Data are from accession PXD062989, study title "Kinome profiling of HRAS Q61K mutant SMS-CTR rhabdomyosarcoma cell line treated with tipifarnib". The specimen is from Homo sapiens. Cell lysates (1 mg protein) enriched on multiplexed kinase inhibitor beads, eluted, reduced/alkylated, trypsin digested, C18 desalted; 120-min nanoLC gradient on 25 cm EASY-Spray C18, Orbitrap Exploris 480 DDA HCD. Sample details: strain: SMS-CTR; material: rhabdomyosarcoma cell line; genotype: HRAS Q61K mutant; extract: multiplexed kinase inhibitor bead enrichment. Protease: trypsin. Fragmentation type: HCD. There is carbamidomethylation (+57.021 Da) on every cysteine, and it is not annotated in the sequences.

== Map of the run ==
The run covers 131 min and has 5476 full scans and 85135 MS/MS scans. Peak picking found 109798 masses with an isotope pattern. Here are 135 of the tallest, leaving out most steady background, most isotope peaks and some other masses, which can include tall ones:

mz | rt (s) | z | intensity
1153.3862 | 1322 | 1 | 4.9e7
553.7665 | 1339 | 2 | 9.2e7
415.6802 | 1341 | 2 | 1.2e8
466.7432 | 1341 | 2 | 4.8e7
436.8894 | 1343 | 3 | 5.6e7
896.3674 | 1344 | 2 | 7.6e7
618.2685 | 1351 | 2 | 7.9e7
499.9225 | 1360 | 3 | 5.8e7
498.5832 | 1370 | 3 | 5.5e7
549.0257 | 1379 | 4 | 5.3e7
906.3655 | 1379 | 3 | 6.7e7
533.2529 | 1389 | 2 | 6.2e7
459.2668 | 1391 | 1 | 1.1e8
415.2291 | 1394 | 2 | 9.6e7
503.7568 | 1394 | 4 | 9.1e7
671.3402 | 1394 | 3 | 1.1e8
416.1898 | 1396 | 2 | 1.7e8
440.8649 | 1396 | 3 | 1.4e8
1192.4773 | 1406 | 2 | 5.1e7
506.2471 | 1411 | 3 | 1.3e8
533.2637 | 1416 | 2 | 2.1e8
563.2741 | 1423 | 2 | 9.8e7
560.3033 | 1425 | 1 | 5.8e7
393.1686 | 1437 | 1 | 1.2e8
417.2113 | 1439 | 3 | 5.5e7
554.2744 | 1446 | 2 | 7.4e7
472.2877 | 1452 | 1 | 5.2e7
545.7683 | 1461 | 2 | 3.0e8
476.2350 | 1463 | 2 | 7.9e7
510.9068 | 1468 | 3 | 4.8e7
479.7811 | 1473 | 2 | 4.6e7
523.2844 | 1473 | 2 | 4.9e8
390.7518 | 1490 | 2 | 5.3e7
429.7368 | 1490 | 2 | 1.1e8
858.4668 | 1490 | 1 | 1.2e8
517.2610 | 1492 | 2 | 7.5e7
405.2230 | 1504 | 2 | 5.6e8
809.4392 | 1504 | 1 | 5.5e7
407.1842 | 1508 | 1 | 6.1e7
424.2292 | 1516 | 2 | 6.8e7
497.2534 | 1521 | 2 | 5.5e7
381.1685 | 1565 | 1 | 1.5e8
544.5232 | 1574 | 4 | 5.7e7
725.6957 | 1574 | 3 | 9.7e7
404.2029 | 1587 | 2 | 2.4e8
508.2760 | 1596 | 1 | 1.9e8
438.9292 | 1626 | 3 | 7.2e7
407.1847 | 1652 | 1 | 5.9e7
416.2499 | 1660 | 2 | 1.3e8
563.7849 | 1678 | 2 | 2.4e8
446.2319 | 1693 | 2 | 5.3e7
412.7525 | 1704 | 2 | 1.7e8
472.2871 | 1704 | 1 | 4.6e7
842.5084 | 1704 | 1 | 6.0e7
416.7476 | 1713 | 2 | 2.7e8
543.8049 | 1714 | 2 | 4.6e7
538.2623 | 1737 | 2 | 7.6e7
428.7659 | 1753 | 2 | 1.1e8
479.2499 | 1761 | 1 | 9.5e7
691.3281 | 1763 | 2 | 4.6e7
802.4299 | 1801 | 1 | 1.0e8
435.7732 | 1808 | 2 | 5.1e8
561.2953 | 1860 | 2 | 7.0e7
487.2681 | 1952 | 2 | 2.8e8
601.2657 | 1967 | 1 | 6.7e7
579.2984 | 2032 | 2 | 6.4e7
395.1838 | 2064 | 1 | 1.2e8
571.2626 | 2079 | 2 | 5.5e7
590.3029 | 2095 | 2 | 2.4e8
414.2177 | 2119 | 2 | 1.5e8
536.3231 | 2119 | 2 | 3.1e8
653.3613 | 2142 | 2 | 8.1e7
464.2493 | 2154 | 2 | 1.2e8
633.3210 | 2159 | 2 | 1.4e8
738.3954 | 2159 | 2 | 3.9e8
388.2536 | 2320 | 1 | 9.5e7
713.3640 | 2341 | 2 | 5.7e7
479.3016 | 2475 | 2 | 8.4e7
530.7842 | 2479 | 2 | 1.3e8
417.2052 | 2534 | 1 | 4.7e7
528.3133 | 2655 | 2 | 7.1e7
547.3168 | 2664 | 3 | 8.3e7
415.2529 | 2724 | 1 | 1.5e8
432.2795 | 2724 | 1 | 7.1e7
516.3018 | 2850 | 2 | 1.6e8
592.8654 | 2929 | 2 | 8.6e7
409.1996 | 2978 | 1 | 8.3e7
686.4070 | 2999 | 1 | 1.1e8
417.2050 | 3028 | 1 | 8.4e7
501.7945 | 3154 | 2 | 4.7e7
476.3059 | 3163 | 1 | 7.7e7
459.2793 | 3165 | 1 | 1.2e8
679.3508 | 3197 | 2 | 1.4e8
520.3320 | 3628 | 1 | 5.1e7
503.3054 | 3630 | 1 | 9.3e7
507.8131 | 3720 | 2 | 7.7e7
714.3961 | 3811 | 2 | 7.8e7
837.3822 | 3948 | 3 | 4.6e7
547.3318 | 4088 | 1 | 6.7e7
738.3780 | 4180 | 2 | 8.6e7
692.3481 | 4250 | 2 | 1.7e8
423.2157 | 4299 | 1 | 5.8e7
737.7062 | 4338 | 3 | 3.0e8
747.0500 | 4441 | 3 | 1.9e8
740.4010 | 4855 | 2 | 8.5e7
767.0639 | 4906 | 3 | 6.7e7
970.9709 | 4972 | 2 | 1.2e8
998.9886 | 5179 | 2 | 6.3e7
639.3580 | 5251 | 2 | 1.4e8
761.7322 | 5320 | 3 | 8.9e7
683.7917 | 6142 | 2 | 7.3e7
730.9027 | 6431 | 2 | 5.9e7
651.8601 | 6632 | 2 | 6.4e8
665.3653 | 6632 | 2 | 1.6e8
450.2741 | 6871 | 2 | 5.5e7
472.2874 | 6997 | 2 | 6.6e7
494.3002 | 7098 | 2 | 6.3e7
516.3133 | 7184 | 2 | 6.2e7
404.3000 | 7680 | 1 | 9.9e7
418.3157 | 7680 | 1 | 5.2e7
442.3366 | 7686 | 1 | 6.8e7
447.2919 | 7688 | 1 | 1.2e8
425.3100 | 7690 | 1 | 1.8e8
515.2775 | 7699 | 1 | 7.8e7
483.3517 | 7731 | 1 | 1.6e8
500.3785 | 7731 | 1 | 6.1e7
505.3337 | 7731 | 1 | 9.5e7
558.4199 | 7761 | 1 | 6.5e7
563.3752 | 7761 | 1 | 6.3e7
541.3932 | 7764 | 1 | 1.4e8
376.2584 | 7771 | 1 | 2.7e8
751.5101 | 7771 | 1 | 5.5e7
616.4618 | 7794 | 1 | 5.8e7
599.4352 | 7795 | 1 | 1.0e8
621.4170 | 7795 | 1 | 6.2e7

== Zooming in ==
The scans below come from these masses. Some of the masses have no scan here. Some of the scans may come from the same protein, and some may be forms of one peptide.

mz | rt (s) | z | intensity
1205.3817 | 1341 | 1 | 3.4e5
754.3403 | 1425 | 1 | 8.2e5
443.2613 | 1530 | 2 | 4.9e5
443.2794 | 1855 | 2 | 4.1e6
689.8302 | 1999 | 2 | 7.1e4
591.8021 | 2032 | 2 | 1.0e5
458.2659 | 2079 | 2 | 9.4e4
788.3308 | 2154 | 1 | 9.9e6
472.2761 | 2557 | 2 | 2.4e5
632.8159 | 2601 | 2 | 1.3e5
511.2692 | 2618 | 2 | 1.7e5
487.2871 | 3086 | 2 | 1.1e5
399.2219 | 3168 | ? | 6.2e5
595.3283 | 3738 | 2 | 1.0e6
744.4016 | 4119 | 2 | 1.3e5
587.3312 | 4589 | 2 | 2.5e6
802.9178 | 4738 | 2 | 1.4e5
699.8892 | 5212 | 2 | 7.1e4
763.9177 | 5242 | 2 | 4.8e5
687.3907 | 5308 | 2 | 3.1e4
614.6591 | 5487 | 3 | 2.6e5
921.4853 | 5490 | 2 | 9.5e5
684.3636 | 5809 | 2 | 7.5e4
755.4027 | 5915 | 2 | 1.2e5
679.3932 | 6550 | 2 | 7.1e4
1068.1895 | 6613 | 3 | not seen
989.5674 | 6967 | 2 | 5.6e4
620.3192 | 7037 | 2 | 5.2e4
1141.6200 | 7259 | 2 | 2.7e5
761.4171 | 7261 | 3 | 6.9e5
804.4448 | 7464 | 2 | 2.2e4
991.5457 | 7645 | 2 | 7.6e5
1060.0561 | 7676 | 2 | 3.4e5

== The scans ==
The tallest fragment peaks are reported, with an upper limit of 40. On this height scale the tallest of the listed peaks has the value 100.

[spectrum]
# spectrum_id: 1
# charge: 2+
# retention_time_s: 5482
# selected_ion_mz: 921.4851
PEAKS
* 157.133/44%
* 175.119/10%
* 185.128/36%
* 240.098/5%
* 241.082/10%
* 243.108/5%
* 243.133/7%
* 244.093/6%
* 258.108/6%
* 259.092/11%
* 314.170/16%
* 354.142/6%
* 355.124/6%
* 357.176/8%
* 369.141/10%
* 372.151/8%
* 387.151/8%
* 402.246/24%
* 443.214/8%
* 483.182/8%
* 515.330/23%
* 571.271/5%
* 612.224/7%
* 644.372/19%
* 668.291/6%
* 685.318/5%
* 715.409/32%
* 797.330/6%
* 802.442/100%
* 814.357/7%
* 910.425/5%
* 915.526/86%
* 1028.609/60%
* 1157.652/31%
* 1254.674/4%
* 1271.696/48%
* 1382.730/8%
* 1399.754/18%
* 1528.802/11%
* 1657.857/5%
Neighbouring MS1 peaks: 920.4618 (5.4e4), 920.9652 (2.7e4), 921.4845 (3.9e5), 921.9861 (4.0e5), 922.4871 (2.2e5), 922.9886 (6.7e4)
What it could be:
1. ALEEQNELLSAELGGLR - 99%
Matched peaks:
ion	m/z
y1	175.119
y4	402.246
y5	515.330
y6	644.372
y7	715.409
y8	802.442
y9	915.526
y10	1028.609
y11	1157.652
y12	1271.696
y13	1399.754
y14	1528.802
b2	185.128
b3	314.170
b4	443.214
b5	571.271
b6	685.318
b7	814.357
y12-17	1254.674
y13-17	1382.730
b6-17	668.291
b7-17	797.330
a2	157.133
EQ-18 internal	240.098
EE-18 internal	241.082
QN internal	243.108
LE internal	243.133
NE internal	244.093
EQ internal	258.108
EE internal	259.092
EQN-18 internal	354.142
NEL internal	357.176
EEQ-18 internal	369.141
EQN internal	372.151
EEQ internal	387.151

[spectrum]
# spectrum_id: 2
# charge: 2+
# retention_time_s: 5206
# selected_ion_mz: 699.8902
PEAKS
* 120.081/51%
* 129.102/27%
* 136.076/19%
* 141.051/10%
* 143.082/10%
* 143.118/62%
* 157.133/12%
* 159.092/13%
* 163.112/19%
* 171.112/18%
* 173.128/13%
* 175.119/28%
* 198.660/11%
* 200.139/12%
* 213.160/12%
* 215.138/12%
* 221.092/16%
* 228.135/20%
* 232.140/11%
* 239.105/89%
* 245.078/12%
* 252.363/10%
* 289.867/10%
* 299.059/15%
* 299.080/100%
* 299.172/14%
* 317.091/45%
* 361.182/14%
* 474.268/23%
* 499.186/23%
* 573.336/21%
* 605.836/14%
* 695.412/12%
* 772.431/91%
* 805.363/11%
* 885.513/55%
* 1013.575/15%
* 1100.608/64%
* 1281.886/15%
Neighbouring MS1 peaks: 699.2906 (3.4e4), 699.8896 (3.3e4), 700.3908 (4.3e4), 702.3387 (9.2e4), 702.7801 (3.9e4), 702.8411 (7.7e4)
What it could be:
1. GLQSQIAQVLEGR - 99%
Matched peaks:
ion	m/z
y1	175.119
y2	232.140
y3	361.182
y4	474.268
y5	573.336
y7	772.431
y8	885.513
y9	1013.575
y10	1100.608
b2	171.112
b3	299.172
y11-18(2+)	605.836
a2	143.118
QV-28 internal	200.139
VL internal	213.160
QV internal	228.135

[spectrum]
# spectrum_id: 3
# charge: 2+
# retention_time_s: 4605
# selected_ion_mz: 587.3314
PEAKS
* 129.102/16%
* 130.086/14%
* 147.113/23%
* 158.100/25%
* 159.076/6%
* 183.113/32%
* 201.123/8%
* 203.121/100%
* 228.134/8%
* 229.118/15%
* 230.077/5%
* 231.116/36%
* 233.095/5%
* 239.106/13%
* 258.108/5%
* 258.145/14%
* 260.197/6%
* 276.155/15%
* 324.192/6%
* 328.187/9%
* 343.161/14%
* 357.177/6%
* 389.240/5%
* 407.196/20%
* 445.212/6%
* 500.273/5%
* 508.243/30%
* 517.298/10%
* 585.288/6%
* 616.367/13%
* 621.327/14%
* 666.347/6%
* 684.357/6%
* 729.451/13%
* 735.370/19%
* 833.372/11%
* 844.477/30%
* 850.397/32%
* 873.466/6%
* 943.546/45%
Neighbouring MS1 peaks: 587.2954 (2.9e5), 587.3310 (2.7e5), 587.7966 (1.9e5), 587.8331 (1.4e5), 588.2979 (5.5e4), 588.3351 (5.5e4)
What it could be:
1. MVVDIVQELK - 99%
Matched peaks:
ion	m/z
y1	147.113
y2	260.197
y3	389.240
y4	517.298
y5	616.367
y6	729.451
y7	844.477
y8	943.546
b2	231.116
b4	445.212
y1-18	129.102
y1-17	130.086
y4-17	500.273
a2	203.121
DI-28 internal	201.123
VQ internal	228.134
DI internal	229.118
QE internal	258.108
VDI internal	328.187
VQE internal	357.177

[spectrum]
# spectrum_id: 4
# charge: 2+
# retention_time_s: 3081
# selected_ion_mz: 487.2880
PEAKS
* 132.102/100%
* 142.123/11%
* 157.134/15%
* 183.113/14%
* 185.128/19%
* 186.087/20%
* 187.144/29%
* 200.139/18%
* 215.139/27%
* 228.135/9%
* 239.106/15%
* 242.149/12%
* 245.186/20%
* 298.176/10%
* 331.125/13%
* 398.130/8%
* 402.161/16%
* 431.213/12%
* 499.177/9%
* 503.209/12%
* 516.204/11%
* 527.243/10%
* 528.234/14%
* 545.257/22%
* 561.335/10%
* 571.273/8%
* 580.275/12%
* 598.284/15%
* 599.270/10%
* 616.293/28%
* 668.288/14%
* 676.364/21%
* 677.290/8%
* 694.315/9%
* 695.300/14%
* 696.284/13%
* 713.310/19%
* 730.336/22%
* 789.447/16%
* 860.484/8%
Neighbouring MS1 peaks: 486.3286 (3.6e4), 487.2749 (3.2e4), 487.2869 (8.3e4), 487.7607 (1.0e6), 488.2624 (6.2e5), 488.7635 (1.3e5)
What it could be:
1. LALDLVSSR - 90%
Matched peaks:
ion	m/z
y5	561.335
y6	676.364
y7	789.447
y8	860.484
b2	185.128
a2	157.134

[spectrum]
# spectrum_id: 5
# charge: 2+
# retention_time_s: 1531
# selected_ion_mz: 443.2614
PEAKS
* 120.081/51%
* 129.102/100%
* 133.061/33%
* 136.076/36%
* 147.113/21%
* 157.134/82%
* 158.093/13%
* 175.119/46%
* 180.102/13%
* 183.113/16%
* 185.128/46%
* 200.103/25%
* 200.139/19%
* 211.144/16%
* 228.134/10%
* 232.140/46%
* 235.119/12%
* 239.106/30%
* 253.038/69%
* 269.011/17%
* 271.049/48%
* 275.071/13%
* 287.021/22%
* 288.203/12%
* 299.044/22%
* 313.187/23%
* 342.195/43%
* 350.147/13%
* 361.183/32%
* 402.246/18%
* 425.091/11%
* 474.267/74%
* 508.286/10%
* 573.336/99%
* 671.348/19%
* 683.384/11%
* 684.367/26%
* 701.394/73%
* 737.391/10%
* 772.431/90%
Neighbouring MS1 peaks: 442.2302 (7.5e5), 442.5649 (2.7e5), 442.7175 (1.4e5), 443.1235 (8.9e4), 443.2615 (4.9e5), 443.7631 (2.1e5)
Against scan 2, this peptide measures about 513.26 Da lighter. The peaks in common include scan 2's y1, y2, y3, y4, y5 and y7.
What it could be:
1. IAQVLEGR - 99%
Matched peaks:
ion	m/z
y1	175.119
y2	232.140
y3	361.183
y4	474.267
y5	573.336
y6	701.394
y7	772.431
b2	185.128
b3	313.187
y1-17	158.093
y6-18	683.384
y6-17	684.367
y6-18(2+)	342.195
a2	157.134
AQ internal	200.103
QV-28 internal	200.139
QV internal	228.134

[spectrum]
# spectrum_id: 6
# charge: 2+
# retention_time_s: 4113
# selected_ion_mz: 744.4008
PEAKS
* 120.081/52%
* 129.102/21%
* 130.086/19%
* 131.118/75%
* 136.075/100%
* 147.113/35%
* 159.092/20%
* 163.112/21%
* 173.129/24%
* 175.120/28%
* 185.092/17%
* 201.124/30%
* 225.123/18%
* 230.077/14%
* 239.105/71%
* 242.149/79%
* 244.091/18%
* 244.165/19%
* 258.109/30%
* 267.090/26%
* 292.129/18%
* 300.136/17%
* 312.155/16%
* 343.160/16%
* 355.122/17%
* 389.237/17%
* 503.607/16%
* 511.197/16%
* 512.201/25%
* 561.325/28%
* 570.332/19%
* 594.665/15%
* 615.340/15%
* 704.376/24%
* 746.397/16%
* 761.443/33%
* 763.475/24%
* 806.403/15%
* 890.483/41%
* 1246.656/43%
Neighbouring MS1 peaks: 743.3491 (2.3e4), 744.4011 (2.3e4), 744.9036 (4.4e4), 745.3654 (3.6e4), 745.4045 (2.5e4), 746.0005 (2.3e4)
What it could be:
1. LQENLESLTALEK - 99%
Matched peaks:
ion	m/z
y1	147.113
y3	389.237
y5	561.325
y7	761.443
y8	890.483
y11	1246.656
b2	242.149
y1-18	129.102
y1-17	130.086
b2-17	225.123

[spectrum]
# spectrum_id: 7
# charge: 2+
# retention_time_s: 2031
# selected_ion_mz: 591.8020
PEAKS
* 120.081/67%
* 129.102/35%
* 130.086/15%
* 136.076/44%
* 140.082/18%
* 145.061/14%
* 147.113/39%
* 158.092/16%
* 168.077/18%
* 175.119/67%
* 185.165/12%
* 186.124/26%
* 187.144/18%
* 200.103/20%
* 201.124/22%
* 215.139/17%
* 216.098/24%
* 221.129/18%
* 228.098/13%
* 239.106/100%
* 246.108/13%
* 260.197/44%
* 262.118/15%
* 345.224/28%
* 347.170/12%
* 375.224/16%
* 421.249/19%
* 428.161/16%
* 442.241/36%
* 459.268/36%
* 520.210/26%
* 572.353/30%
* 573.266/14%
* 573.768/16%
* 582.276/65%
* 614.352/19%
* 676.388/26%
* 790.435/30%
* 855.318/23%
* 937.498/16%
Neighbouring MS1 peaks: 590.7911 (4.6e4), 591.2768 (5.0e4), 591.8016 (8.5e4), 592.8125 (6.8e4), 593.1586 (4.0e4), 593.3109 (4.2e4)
What it could be:
1. SGTFNTTVDIK - 99%
Matched peaks:
ion	m/z
y1	147.113
y2	260.197
y3	375.224
y6	676.388
y7	790.435
y8	937.498
b2	145.061
b3	246.108
y1-18	129.102
y1-17	130.086
b3-18	228.098
F immonium	120.081

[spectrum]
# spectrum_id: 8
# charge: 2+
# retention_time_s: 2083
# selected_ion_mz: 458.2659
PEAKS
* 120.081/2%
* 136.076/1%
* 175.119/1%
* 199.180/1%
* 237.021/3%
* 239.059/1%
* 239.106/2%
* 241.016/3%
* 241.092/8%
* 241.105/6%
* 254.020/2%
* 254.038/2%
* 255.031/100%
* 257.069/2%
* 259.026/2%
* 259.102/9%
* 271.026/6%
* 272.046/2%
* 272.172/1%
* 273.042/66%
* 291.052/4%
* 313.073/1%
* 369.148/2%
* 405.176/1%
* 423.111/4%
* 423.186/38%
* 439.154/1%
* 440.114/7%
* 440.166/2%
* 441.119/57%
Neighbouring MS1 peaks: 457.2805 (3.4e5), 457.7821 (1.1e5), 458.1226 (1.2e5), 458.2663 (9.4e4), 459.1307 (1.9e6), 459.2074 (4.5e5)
What it could be: not identified

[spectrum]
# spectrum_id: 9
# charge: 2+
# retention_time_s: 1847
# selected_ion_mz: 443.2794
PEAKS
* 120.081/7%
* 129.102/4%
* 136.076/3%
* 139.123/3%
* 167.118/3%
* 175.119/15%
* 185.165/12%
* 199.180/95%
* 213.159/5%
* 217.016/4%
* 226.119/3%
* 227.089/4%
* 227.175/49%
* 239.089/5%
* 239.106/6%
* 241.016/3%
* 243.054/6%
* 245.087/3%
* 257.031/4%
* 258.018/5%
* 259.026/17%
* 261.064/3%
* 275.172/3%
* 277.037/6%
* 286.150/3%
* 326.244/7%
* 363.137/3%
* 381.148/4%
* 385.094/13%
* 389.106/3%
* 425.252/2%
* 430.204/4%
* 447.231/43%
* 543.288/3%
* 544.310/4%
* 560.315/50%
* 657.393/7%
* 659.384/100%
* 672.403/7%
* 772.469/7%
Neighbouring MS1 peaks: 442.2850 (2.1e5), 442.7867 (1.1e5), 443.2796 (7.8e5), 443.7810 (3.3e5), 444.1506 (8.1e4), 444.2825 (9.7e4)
What it could be:
1. LIVLGSQR - 99%
Matched peaks:
ion	m/z
y1	175.119
y4	447.231
y5	560.315
y6	659.384
y7	772.469
b2	227.175
b3	326.244
y2-17	286.150
y4-17	430.204
y5-17	543.288
a2	199.180
IV-28 internal	185.165
IV internal	213.159

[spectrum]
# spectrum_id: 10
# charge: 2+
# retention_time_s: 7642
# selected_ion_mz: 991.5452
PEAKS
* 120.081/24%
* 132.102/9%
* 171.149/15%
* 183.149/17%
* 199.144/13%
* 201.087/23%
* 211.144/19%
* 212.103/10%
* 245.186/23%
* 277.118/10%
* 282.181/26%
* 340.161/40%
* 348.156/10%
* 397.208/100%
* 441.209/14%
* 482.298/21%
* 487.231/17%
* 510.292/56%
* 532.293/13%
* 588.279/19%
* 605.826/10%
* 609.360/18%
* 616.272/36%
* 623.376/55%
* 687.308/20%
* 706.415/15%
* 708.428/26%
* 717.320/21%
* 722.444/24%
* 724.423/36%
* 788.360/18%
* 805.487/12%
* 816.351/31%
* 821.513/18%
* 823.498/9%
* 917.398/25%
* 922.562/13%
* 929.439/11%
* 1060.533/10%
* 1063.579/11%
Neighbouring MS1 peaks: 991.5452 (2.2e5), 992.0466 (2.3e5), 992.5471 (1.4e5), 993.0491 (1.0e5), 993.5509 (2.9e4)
What it could be:
1. VVPLADIITPNQFEAELL - 90%
Matched peaks:
ion	m/z
y1	132.102
y2	245.186
y9	1060.533
b2	199.144
b7	708.428
b8	821.513
b9	922.562
a2	171.149
F immonium	120.081

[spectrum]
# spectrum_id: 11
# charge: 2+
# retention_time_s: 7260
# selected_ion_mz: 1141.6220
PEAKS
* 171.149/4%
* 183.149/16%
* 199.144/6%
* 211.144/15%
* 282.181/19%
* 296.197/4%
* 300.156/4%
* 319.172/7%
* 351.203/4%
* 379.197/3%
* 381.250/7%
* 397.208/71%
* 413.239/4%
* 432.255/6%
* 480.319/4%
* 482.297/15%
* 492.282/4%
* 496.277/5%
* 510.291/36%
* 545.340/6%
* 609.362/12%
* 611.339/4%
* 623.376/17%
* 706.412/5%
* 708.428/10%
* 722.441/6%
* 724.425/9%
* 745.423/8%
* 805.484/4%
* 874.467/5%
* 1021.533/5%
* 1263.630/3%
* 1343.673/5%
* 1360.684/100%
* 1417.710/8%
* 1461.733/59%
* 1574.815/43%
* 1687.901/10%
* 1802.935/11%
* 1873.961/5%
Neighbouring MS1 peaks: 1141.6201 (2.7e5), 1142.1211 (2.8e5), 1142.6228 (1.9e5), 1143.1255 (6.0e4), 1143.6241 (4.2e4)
Relative to scan 10, the neutral mass is about 300.15 Da heavier. Recurring here: that scan's b2 and b7. Shifted by that mass: scan 10's y1 to 432.255 (y4 here), y2 to 545.340 (y5 here), y9 to 1360.684 (y12 here).
What it could be:
1. VVPLADIITPNQFEAELLSGR - 99%
Matched peaks:
ion	m/z
y3	319.172
y4	432.255
y5	545.340
y7	745.423
y8	874.467
y9	1021.533
y11	1263.630
y12	1360.684
y13	1461.733
y14	1574.815
y15	1687.901
y16	1802.935
y17	1873.961
b2	199.144
b3	296.197
b5	480.319
b7	708.428
a2	171.149
PL-28 internal	183.149
PL internal	211.144
PLA internal	282.181
LAD internal	300.156
VPLA internal	381.250
PLAD internal	397.208
LADI internal	413.239
PLADI internal	510.291
PLADII internal	623.376

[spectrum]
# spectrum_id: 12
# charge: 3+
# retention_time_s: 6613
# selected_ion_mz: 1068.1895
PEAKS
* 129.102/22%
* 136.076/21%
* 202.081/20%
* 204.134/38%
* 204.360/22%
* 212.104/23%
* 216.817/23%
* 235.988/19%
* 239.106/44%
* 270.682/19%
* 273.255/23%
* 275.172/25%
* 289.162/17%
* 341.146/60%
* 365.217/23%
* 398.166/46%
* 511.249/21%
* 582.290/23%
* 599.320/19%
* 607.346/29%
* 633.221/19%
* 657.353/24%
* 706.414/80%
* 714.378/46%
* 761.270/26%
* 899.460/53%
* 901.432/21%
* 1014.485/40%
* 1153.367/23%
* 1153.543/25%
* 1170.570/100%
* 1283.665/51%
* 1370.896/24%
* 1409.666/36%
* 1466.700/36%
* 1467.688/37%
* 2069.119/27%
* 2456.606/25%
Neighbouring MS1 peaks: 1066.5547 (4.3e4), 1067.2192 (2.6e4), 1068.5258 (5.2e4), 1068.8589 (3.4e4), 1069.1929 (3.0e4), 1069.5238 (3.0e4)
What it could be:
1. VPGPLEIPSGM[+15.9949]EDAGPGADIIGVN[+0.9840]GQGPNLEGK - 90%
Matched peaks:
ion	m/z
y2	204.134
y6	657.353
y7	714.378
y9	899.460
y10	1014.485
y12	1170.570
y13	1283.665
b7	706.414
b14	1409.666
b15	1466.700
y1-18	129.102
y12-17	1153.543
PN internal	212.104
DAGP internal	341.146
PGPL internal	365.217
PNLEG internal	511.249
PGPLEI internal	607.346
PSGM[+15.9949]ED internal	633.221

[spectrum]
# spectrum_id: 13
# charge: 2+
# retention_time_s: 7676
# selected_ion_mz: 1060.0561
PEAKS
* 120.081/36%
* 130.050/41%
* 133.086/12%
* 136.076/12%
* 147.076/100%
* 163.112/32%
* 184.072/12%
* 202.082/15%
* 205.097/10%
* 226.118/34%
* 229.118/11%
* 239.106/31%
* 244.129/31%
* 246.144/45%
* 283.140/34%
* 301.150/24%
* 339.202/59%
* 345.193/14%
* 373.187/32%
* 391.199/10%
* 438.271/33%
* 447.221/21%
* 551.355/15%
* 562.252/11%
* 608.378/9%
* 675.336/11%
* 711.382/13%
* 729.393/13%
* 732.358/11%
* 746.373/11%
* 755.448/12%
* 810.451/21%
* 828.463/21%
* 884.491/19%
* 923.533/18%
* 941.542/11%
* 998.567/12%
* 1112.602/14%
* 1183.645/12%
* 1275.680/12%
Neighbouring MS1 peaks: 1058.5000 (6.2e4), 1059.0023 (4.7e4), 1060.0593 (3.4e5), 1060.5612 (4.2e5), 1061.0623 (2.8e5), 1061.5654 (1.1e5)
What it could be:
1. AATFPLQVLGFEIDAVNSVQ - 99%
Matched peaks:
ion	m/z
y1	147.076
y2	246.144
y4	447.221
y7	732.358
b3	244.129
b4	391.199
b7	729.393
b8	828.463
b9	941.542
b10	998.567
y1-17	130.050
y2-17	229.118
b3-18	226.118
b4-18	373.187
b7-18	711.382
b8-18	810.451
b9-18	923.533
NS-18 internal	184.072
NS internal	202.082
GF internal	205.097
VNS-18 internal	283.140
VNS internal	301.150
PLQ internal	339.202
PLQV internal	438.271
PLQVL internal	551.355
PLQVLG internal	608.378
F immonium	120.081

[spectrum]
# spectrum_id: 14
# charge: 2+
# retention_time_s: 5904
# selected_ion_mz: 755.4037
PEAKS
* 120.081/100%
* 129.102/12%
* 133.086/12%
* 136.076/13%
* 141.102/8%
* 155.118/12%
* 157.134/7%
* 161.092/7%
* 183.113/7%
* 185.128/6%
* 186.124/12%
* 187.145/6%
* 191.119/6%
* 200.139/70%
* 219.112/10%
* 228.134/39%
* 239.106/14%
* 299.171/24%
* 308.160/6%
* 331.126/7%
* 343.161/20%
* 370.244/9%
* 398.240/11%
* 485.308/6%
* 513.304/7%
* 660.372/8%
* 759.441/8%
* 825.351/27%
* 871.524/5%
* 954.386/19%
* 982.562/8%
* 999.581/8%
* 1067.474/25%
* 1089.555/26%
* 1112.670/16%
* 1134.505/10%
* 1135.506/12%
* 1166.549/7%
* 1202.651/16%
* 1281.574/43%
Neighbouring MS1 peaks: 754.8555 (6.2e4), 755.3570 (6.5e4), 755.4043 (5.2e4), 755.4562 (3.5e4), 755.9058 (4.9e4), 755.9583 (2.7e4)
What it could be:
1. KVDAVFVGTGDLFAA - 90%
Matched peaks:
ion	m/z
y2	161.092
y3	308.160
b5	513.304
b6	660.372
b7	759.441
b11	1089.555
b12	1202.651
a5	485.308
GTGD internal	331.126
F immonium	120.081

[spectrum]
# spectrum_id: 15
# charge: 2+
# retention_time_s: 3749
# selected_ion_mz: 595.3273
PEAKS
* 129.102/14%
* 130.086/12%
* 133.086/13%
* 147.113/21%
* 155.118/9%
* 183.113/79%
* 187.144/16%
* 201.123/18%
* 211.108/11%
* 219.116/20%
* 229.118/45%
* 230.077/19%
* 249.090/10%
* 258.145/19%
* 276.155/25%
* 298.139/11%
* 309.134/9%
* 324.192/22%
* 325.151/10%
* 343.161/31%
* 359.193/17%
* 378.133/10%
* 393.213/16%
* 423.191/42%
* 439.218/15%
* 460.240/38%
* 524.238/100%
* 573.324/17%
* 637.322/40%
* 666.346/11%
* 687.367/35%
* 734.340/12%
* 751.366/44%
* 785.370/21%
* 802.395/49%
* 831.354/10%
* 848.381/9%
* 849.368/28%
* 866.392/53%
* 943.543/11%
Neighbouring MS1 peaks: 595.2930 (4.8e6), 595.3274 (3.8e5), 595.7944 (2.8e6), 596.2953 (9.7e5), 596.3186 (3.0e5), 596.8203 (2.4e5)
What it could be:
1. M[+15.9949]VVDIVQELK - 40%
Matched peaks:
ion	m/z
y1	147.113
y8	943.543
y1-18	129.102
y1-17	130.086
b2-64	183.113
a2	219.116

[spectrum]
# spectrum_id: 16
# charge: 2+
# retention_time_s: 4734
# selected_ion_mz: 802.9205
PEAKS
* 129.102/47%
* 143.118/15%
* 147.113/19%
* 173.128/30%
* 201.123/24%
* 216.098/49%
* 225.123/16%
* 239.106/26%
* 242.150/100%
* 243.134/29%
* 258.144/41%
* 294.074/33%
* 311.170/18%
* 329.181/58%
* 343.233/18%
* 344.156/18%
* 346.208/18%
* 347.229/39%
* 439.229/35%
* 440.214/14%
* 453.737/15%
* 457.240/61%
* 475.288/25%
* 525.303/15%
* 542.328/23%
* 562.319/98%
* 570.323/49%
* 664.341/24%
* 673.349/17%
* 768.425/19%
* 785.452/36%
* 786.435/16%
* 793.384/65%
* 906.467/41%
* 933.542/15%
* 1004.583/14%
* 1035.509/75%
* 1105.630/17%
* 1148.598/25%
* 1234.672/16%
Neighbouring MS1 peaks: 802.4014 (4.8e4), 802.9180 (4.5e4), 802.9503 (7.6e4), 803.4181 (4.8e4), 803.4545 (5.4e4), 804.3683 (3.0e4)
What it could be:
1. LQSQLKENQELM[+15.9949]K - 45%
2. LQSLQKENQELM[+15.9949]K - 30%
Matched peaks, assuming the first:
ion	m/z
y1	147.113
y8	1035.509
y9	1148.598
b2	242.150
b3	329.181
b4	457.240
b5	570.323
y1-18	129.102
y3-64	343.233
b2-17	225.123
b3-18	311.170
b4-18	439.229
b4-17	440.214
a5	542.328
QSQ internal	344.156

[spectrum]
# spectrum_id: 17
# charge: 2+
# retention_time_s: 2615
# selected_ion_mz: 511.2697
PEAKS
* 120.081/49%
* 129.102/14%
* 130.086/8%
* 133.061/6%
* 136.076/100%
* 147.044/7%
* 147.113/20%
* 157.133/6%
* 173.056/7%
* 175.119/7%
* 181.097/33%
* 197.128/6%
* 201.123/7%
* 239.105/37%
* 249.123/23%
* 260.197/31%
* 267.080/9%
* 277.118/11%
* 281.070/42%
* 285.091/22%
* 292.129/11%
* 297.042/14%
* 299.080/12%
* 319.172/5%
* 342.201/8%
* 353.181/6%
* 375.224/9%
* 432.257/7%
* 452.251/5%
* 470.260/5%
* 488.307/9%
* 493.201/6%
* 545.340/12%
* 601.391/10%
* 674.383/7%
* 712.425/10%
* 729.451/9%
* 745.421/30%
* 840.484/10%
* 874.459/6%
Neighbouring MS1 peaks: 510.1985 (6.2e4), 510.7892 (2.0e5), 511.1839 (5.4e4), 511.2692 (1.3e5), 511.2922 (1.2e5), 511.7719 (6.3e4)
Compared with scan 11, this peptide measures about 1260.70 Da lighter. Recurring here: that scan's y3, y4, y5, y7 and y8.
What it could be:
1. FEAELLSGR - 99%
Matched peaks:
ion	m/z
y1	175.119
y3	319.172
y4	432.257
y5	545.340
y6	674.383
y7	745.421
y8	874.459
b2	277.118
a2	249.123
F immonium	120.081

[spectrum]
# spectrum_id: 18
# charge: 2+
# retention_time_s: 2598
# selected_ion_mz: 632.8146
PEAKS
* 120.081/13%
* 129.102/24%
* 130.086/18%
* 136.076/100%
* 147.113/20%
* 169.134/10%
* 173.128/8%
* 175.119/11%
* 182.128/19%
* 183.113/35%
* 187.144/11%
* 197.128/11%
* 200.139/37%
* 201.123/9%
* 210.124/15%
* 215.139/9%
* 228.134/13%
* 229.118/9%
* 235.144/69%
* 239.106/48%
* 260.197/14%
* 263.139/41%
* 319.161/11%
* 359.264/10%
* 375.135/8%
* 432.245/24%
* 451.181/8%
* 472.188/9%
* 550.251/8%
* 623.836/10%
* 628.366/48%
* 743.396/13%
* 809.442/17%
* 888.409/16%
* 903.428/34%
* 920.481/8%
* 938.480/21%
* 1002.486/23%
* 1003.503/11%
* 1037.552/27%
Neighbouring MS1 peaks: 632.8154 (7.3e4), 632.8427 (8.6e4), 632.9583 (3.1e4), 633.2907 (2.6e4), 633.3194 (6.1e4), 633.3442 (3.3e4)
What it could be:
1. VYVCDPVLGDK - 99%
Matched peaks:
ion	m/z
y1	147.113
y3	319.161
y4	432.245
y6	628.366
y7	743.396
y8	903.428
y9	1002.486
b2	263.139
b9	1003.503
y1-18	129.102
y1-17	130.086
a2	235.144
PV-28 internal	169.134
PV internal	197.128
VCD internal	375.135
VCDP internal	472.188
Y immonium	136.076

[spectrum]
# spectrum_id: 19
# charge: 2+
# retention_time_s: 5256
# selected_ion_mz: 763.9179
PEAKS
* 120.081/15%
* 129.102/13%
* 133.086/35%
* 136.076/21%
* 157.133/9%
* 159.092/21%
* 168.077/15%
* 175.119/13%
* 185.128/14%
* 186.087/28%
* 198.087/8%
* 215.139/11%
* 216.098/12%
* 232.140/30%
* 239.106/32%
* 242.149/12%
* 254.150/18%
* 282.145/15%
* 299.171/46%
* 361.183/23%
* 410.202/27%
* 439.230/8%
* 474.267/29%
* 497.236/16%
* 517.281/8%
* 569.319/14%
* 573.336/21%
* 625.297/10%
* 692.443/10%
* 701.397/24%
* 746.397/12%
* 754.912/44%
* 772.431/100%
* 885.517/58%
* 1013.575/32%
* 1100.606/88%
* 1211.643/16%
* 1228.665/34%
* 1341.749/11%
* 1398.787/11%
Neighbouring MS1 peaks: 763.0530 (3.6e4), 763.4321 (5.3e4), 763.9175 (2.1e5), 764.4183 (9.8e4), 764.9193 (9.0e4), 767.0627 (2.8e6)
Relative to scan 2, the neutral mass is about 128.06 Da heavier. Recurring here: scan 2's y2, y3, y4, y5, y7, y8, y9 and y10. Moved by the same mass: scan 2's b2 to 299.171 (b3 here).
What it could be:
1. QGLQSQIAQVLEGR - 99%
Matched peaks:
ion	m/z
y1	175.119
y2	232.140
y3	361.183
y4	474.267
y5	573.336
y6	701.397
y7	772.431
y8	885.517
y9	1013.575
y10	1100.606
y11	1228.665
y12	1341.749
b2	186.087
b3	299.171
y11-17	1211.643
b2-18	168.077
b3-17	282.145
b4-17	410.202
b5-17	497.236
b6-17	625.297
precursor-18(2+)	754.912
IA-28 internal	157.133
IA internal	185.128
QS-18 internal	198.087
QS internal	216.098
LQ internal	242.149

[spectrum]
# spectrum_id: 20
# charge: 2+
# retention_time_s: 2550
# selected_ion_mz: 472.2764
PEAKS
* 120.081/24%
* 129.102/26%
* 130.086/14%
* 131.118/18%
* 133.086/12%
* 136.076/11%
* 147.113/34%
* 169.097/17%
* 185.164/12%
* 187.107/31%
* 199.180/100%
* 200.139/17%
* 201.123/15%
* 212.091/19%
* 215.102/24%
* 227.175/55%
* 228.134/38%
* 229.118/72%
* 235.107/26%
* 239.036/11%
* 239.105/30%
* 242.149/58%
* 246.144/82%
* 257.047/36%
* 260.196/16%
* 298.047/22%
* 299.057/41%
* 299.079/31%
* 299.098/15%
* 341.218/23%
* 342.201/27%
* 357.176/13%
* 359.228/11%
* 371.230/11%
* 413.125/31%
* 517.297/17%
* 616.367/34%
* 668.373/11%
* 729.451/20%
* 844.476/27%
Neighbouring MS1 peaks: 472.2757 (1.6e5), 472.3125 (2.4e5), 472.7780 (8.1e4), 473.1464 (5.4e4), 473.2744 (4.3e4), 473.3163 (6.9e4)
Compared with scan 3, the neutral mass is about 230.11 Da lighter. Shared peaks include that scan's y1, y2, y4, y5, y6 and y7. Moved by the same mass: scan 3's b4 to 215.102 (b2 here).
What it could be:
1. VDIVQELK - 99%
Matched peaks:
ion	m/z
y1	147.113
y2	260.196
y4	517.297
y5	616.367
y6	729.451
y7	844.476
b2	215.102
y1-18	129.102
y1-17	130.086
y3-18	371.230
a2	187.107
IVQ internal	341.218
VQE internal	357.176

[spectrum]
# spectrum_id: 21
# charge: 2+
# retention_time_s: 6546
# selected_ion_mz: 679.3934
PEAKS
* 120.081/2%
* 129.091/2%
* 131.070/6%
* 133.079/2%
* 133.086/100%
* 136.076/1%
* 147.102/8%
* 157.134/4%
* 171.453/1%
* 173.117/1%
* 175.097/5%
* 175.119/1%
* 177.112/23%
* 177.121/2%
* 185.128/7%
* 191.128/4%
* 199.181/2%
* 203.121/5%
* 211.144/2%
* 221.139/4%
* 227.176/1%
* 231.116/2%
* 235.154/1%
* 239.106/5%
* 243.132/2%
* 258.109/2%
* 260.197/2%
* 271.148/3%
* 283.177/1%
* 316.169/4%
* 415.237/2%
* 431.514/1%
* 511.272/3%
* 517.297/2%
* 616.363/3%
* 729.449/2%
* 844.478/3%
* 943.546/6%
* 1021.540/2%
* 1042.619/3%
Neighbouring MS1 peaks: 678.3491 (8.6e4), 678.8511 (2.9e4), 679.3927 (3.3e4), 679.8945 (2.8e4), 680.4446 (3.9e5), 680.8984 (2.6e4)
Against scan 3, the neutral mass is about 184.12 Da heavier. Recurring here: that scan's y2, y4, y5, y6, y7 and y8. Moved by the same mass: that scan's b2 to 415.237 (b4 here).
What it could be:
1. LAMVVDIVQELK - 99%
Matched peaks:
ion	m/z
y2	260.197
y4	517.297
y5	616.363
y6	729.449
y7	844.478
y8	943.546
y9	1042.619
b2	185.128
b3	316.169
b4	415.237
a2	157.134

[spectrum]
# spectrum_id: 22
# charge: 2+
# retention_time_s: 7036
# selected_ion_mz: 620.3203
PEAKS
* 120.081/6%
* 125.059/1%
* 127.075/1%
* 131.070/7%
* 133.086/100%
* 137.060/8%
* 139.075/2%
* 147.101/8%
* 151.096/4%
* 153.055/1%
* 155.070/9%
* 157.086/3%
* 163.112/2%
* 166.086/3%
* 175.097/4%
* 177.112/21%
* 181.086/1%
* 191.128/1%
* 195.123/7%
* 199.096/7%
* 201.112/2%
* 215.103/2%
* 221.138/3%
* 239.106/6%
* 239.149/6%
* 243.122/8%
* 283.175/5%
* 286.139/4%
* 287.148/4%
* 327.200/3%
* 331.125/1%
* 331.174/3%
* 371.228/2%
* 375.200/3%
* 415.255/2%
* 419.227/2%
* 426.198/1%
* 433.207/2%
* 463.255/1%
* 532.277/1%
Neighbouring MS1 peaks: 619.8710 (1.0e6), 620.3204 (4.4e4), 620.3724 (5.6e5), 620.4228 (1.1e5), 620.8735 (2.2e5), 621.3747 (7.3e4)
What it could be:
1. VDAVFVGTGDLF - 55%
Matched peaks:
ion	m/z
y1	166.086
b2	215.103
b3	286.139
b5	532.277
y4-18	433.207
F immonium	120.081

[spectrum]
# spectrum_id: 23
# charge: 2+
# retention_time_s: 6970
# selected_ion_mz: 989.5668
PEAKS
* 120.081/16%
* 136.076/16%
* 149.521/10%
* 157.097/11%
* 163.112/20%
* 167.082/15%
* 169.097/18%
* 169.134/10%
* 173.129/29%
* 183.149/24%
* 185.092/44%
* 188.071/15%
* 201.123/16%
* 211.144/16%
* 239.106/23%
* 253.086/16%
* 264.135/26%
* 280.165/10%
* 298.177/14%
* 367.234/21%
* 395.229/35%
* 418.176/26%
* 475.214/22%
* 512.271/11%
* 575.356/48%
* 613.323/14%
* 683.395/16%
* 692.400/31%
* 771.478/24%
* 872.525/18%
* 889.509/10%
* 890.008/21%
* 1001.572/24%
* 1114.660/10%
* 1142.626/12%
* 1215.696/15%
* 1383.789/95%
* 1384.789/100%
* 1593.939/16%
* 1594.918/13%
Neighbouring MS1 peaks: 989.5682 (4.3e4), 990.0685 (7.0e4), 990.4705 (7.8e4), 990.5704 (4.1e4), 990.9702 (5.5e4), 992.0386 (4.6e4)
What it could be:
1. SLPSPLPATLETPVPAFLK - 99%
Matched peaks:
ion	m/z
y5	575.356
y7	771.478
y8	872.525
y9	1001.572
y10	1114.660
y11	1215.696
y13	1383.789
y15	1593.939
y17(2+)	889.509
b2	201.123
b3	298.177
b7	692.400
y13-18(2+)	683.395
b3-18	280.165
a2	173.129
PS-28 internal	157.097
PS-18 internal	167.082
PA internal	169.097
LP-28 internal	183.149
PS internal	185.092
LP internal	211.144
LPSP internal	395.229
PATLE internal	512.271
PATLET internal	613.323
F immonium	120.081
y17(2+) iso1	890.008
y13 iso1	1384.789

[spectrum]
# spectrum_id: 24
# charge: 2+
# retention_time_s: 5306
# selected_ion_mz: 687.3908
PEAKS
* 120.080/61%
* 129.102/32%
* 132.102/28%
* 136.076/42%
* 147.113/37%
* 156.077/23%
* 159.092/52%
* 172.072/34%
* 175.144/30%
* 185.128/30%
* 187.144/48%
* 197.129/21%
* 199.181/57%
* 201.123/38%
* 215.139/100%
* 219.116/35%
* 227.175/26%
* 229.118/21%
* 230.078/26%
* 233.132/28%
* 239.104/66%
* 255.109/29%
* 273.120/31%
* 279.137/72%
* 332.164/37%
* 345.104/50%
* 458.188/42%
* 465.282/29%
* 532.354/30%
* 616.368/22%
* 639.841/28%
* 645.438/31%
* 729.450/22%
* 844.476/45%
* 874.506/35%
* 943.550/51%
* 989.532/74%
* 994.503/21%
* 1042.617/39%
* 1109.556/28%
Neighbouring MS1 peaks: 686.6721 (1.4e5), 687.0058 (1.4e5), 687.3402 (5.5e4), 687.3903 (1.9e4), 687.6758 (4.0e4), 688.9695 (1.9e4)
Against scan 21, the neutral mass is about 15.99 Da heavier. Shared peaks include scan 21's b2, y5, y6, y7, y8 and y9. Shifted by that mass: that scan's b3 to 332.164.
What it could be:
1. LAM[+15.9949]VVDIVQELK - 99%
Matched peaks:
ion	m/z
y1	147.113
y5	616.368
y6	729.450
y7	844.476
y8	943.550
y9	1042.617
b2	185.128
b3	332.164
y1-18	129.102

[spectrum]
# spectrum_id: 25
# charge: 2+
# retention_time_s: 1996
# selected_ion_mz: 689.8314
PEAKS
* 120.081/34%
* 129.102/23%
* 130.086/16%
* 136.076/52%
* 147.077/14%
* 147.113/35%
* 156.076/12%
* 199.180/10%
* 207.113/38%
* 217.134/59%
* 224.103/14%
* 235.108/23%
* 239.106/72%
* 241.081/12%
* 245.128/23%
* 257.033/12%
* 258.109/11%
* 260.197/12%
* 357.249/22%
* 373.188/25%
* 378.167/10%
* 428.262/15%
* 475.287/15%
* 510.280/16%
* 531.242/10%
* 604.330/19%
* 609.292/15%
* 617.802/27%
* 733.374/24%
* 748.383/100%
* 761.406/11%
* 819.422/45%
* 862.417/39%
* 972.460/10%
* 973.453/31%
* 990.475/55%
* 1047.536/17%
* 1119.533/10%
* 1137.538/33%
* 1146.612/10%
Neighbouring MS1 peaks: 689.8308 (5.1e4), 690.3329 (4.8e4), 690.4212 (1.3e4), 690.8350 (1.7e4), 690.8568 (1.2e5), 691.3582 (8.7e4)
What it could be:
1. GSPFQEEEGSALK - 99%
Matched peaks:
ion	m/z
y1	147.113
y2	260.197
y5	475.287
y6	604.330
y7	733.374
y8	862.417
y9	990.475
y10	1137.538
y11(2+)	617.802
y1-18	129.102
y1-17	130.086
y9-18	972.460
y9-17	973.453
y10-18	1119.533
y11-17(2+)	609.292
b3-18	224.103
PFQ internal	373.188
F immonium	120.081

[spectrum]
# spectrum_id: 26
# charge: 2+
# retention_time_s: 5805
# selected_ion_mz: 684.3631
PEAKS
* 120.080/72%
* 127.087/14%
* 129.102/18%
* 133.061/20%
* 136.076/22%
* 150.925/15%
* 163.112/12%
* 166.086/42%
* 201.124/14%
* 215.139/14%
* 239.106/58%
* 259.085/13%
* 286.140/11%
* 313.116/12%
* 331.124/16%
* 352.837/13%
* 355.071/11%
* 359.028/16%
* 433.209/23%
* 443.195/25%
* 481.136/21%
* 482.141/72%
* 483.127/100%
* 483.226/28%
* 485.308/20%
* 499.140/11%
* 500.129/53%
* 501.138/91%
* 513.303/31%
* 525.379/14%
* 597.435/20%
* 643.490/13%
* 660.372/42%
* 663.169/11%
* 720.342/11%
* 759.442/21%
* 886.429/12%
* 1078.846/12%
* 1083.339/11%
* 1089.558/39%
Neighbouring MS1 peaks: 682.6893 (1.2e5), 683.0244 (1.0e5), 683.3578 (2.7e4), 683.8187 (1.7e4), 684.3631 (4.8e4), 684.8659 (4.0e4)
Compared with scan 14, this peptide measures about 142.08 Da lighter. Shared peaks include scan 14's b5, b6, b7 and b11.
What it could be:
1. KVDAVFVGTGDLF - 90%
Matched peaks:
ion	m/z
y1	166.086
b5	513.303
b6	660.372
b7	759.442
b11	1089.558
y4-18	433.209
a5	485.308
VDA internal	286.140
GTGD internal	331.124
F immonium	120.080

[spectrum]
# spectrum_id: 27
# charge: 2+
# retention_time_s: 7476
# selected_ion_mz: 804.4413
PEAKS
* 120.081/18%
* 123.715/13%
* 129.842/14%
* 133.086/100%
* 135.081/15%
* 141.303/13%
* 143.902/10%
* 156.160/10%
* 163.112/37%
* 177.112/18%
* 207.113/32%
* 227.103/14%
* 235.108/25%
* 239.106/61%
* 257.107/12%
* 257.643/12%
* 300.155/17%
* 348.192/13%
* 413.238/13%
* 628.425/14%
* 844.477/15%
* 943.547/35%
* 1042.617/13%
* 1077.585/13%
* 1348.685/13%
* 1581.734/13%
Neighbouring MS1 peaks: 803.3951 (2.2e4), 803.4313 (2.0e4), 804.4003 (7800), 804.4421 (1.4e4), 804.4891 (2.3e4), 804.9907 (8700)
Compared with scan 24, this peptide measures about 234.10 Da heavier. The peaks in common include scan 24's y7, y8 and y9.
What it could be:
1. SFLAM[+15.9949]VVDIVQELK - 90%
Matched peaks:
ion	m/z
y7	844.477
y8	943.547
y9	1042.617
b2	235.108
b3	348.192
b12	1348.685
a2	207.113
F immonium	120.081

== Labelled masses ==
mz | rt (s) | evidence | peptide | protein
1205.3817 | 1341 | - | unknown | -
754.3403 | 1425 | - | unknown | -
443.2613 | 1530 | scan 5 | IAQVLEGR | NES
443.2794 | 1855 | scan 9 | LIVLGSQR | PDXK
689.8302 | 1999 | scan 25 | GSPFQEEEGSALK | NES
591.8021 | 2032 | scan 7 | SGTFNTTVDIK | OPA1
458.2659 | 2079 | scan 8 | unknown | -
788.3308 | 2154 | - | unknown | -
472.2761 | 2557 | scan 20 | VDIVQELK | PDXK
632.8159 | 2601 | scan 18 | VYVCDPVLGDK | PDXK
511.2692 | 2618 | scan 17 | FEAELLSGR | PDXK
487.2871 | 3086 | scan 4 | LALDLVSSR | COPB1
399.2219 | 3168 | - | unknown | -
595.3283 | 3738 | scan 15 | M[+15.9949]VVDIVQELK (only a guess) | PDXK, if the peptide is right
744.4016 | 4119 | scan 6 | LQENLESLTALEK | NES
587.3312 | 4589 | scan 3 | MVVDIVQELK | PDXK
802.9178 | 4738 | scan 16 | LQSQLKENQELM[+15.9949]K (only a guess) | -
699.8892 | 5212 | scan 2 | GLQSQIAQVLEGR | NES
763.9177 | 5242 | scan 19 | QGLQSQIAQVLEGR | NES
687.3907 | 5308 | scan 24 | LAM[+15.9949]VVDIVQELK | PDXK
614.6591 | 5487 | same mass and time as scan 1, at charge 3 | ALEEQNELLSAELGGLR | NES
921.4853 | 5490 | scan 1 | ALEEQNELLSAELGGLR | NES
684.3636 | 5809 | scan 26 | KVDAVFVGTGDLF | PDXK
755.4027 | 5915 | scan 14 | KVDAVFVGTGDLFAA | PDXK
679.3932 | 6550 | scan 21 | LAMVVDIVQELK | PDXK
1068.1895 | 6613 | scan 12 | VPGPLEIPSGM[+15.9949]EDAGPGADIIGVN[+0.9840]GQGPNLEGK | NES
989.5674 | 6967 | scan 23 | SLPSPLPATLETPVPAFLK | NES
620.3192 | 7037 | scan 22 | VDAVFVGTGDLF (uncertain) | PDXK, if the peptide is right
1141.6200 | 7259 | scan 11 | VVPLADIITPNQFEAELLSGR | PDXK
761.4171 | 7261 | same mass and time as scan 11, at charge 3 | VVPLADIITPNQFEAELLSGR | PDXK
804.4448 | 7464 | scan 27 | SFLAM[+15.9949]VVDIVQELK | PDXK
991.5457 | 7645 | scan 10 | VVPLADIITPNQFEAELL | PDXK
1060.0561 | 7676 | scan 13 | AATFPLQVLGFEIDAVNSVQ | PDXK

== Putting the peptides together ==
- Scans 1, 2, 5, 6, 12, 19, 23 and 25: 8 peptides of Nestin (NES, P48681). These scans cover residues 28-44, 272-285, 355-373, 660-672, 1513-1545 and 1576-1588 of its 1621 residues.
- Scans 3, 9, 10, 11, 13, 14, 17, 18, 20, 21, 24, 26 and 27: 12 peptides of Pyridoxal kinase (PDXK, O00764). These scans cover residues 23-42, 89-102, 109-119, 140-160, 199-206 and 225-239 of its 312 residues. Scans 15 and 22 may belong here too.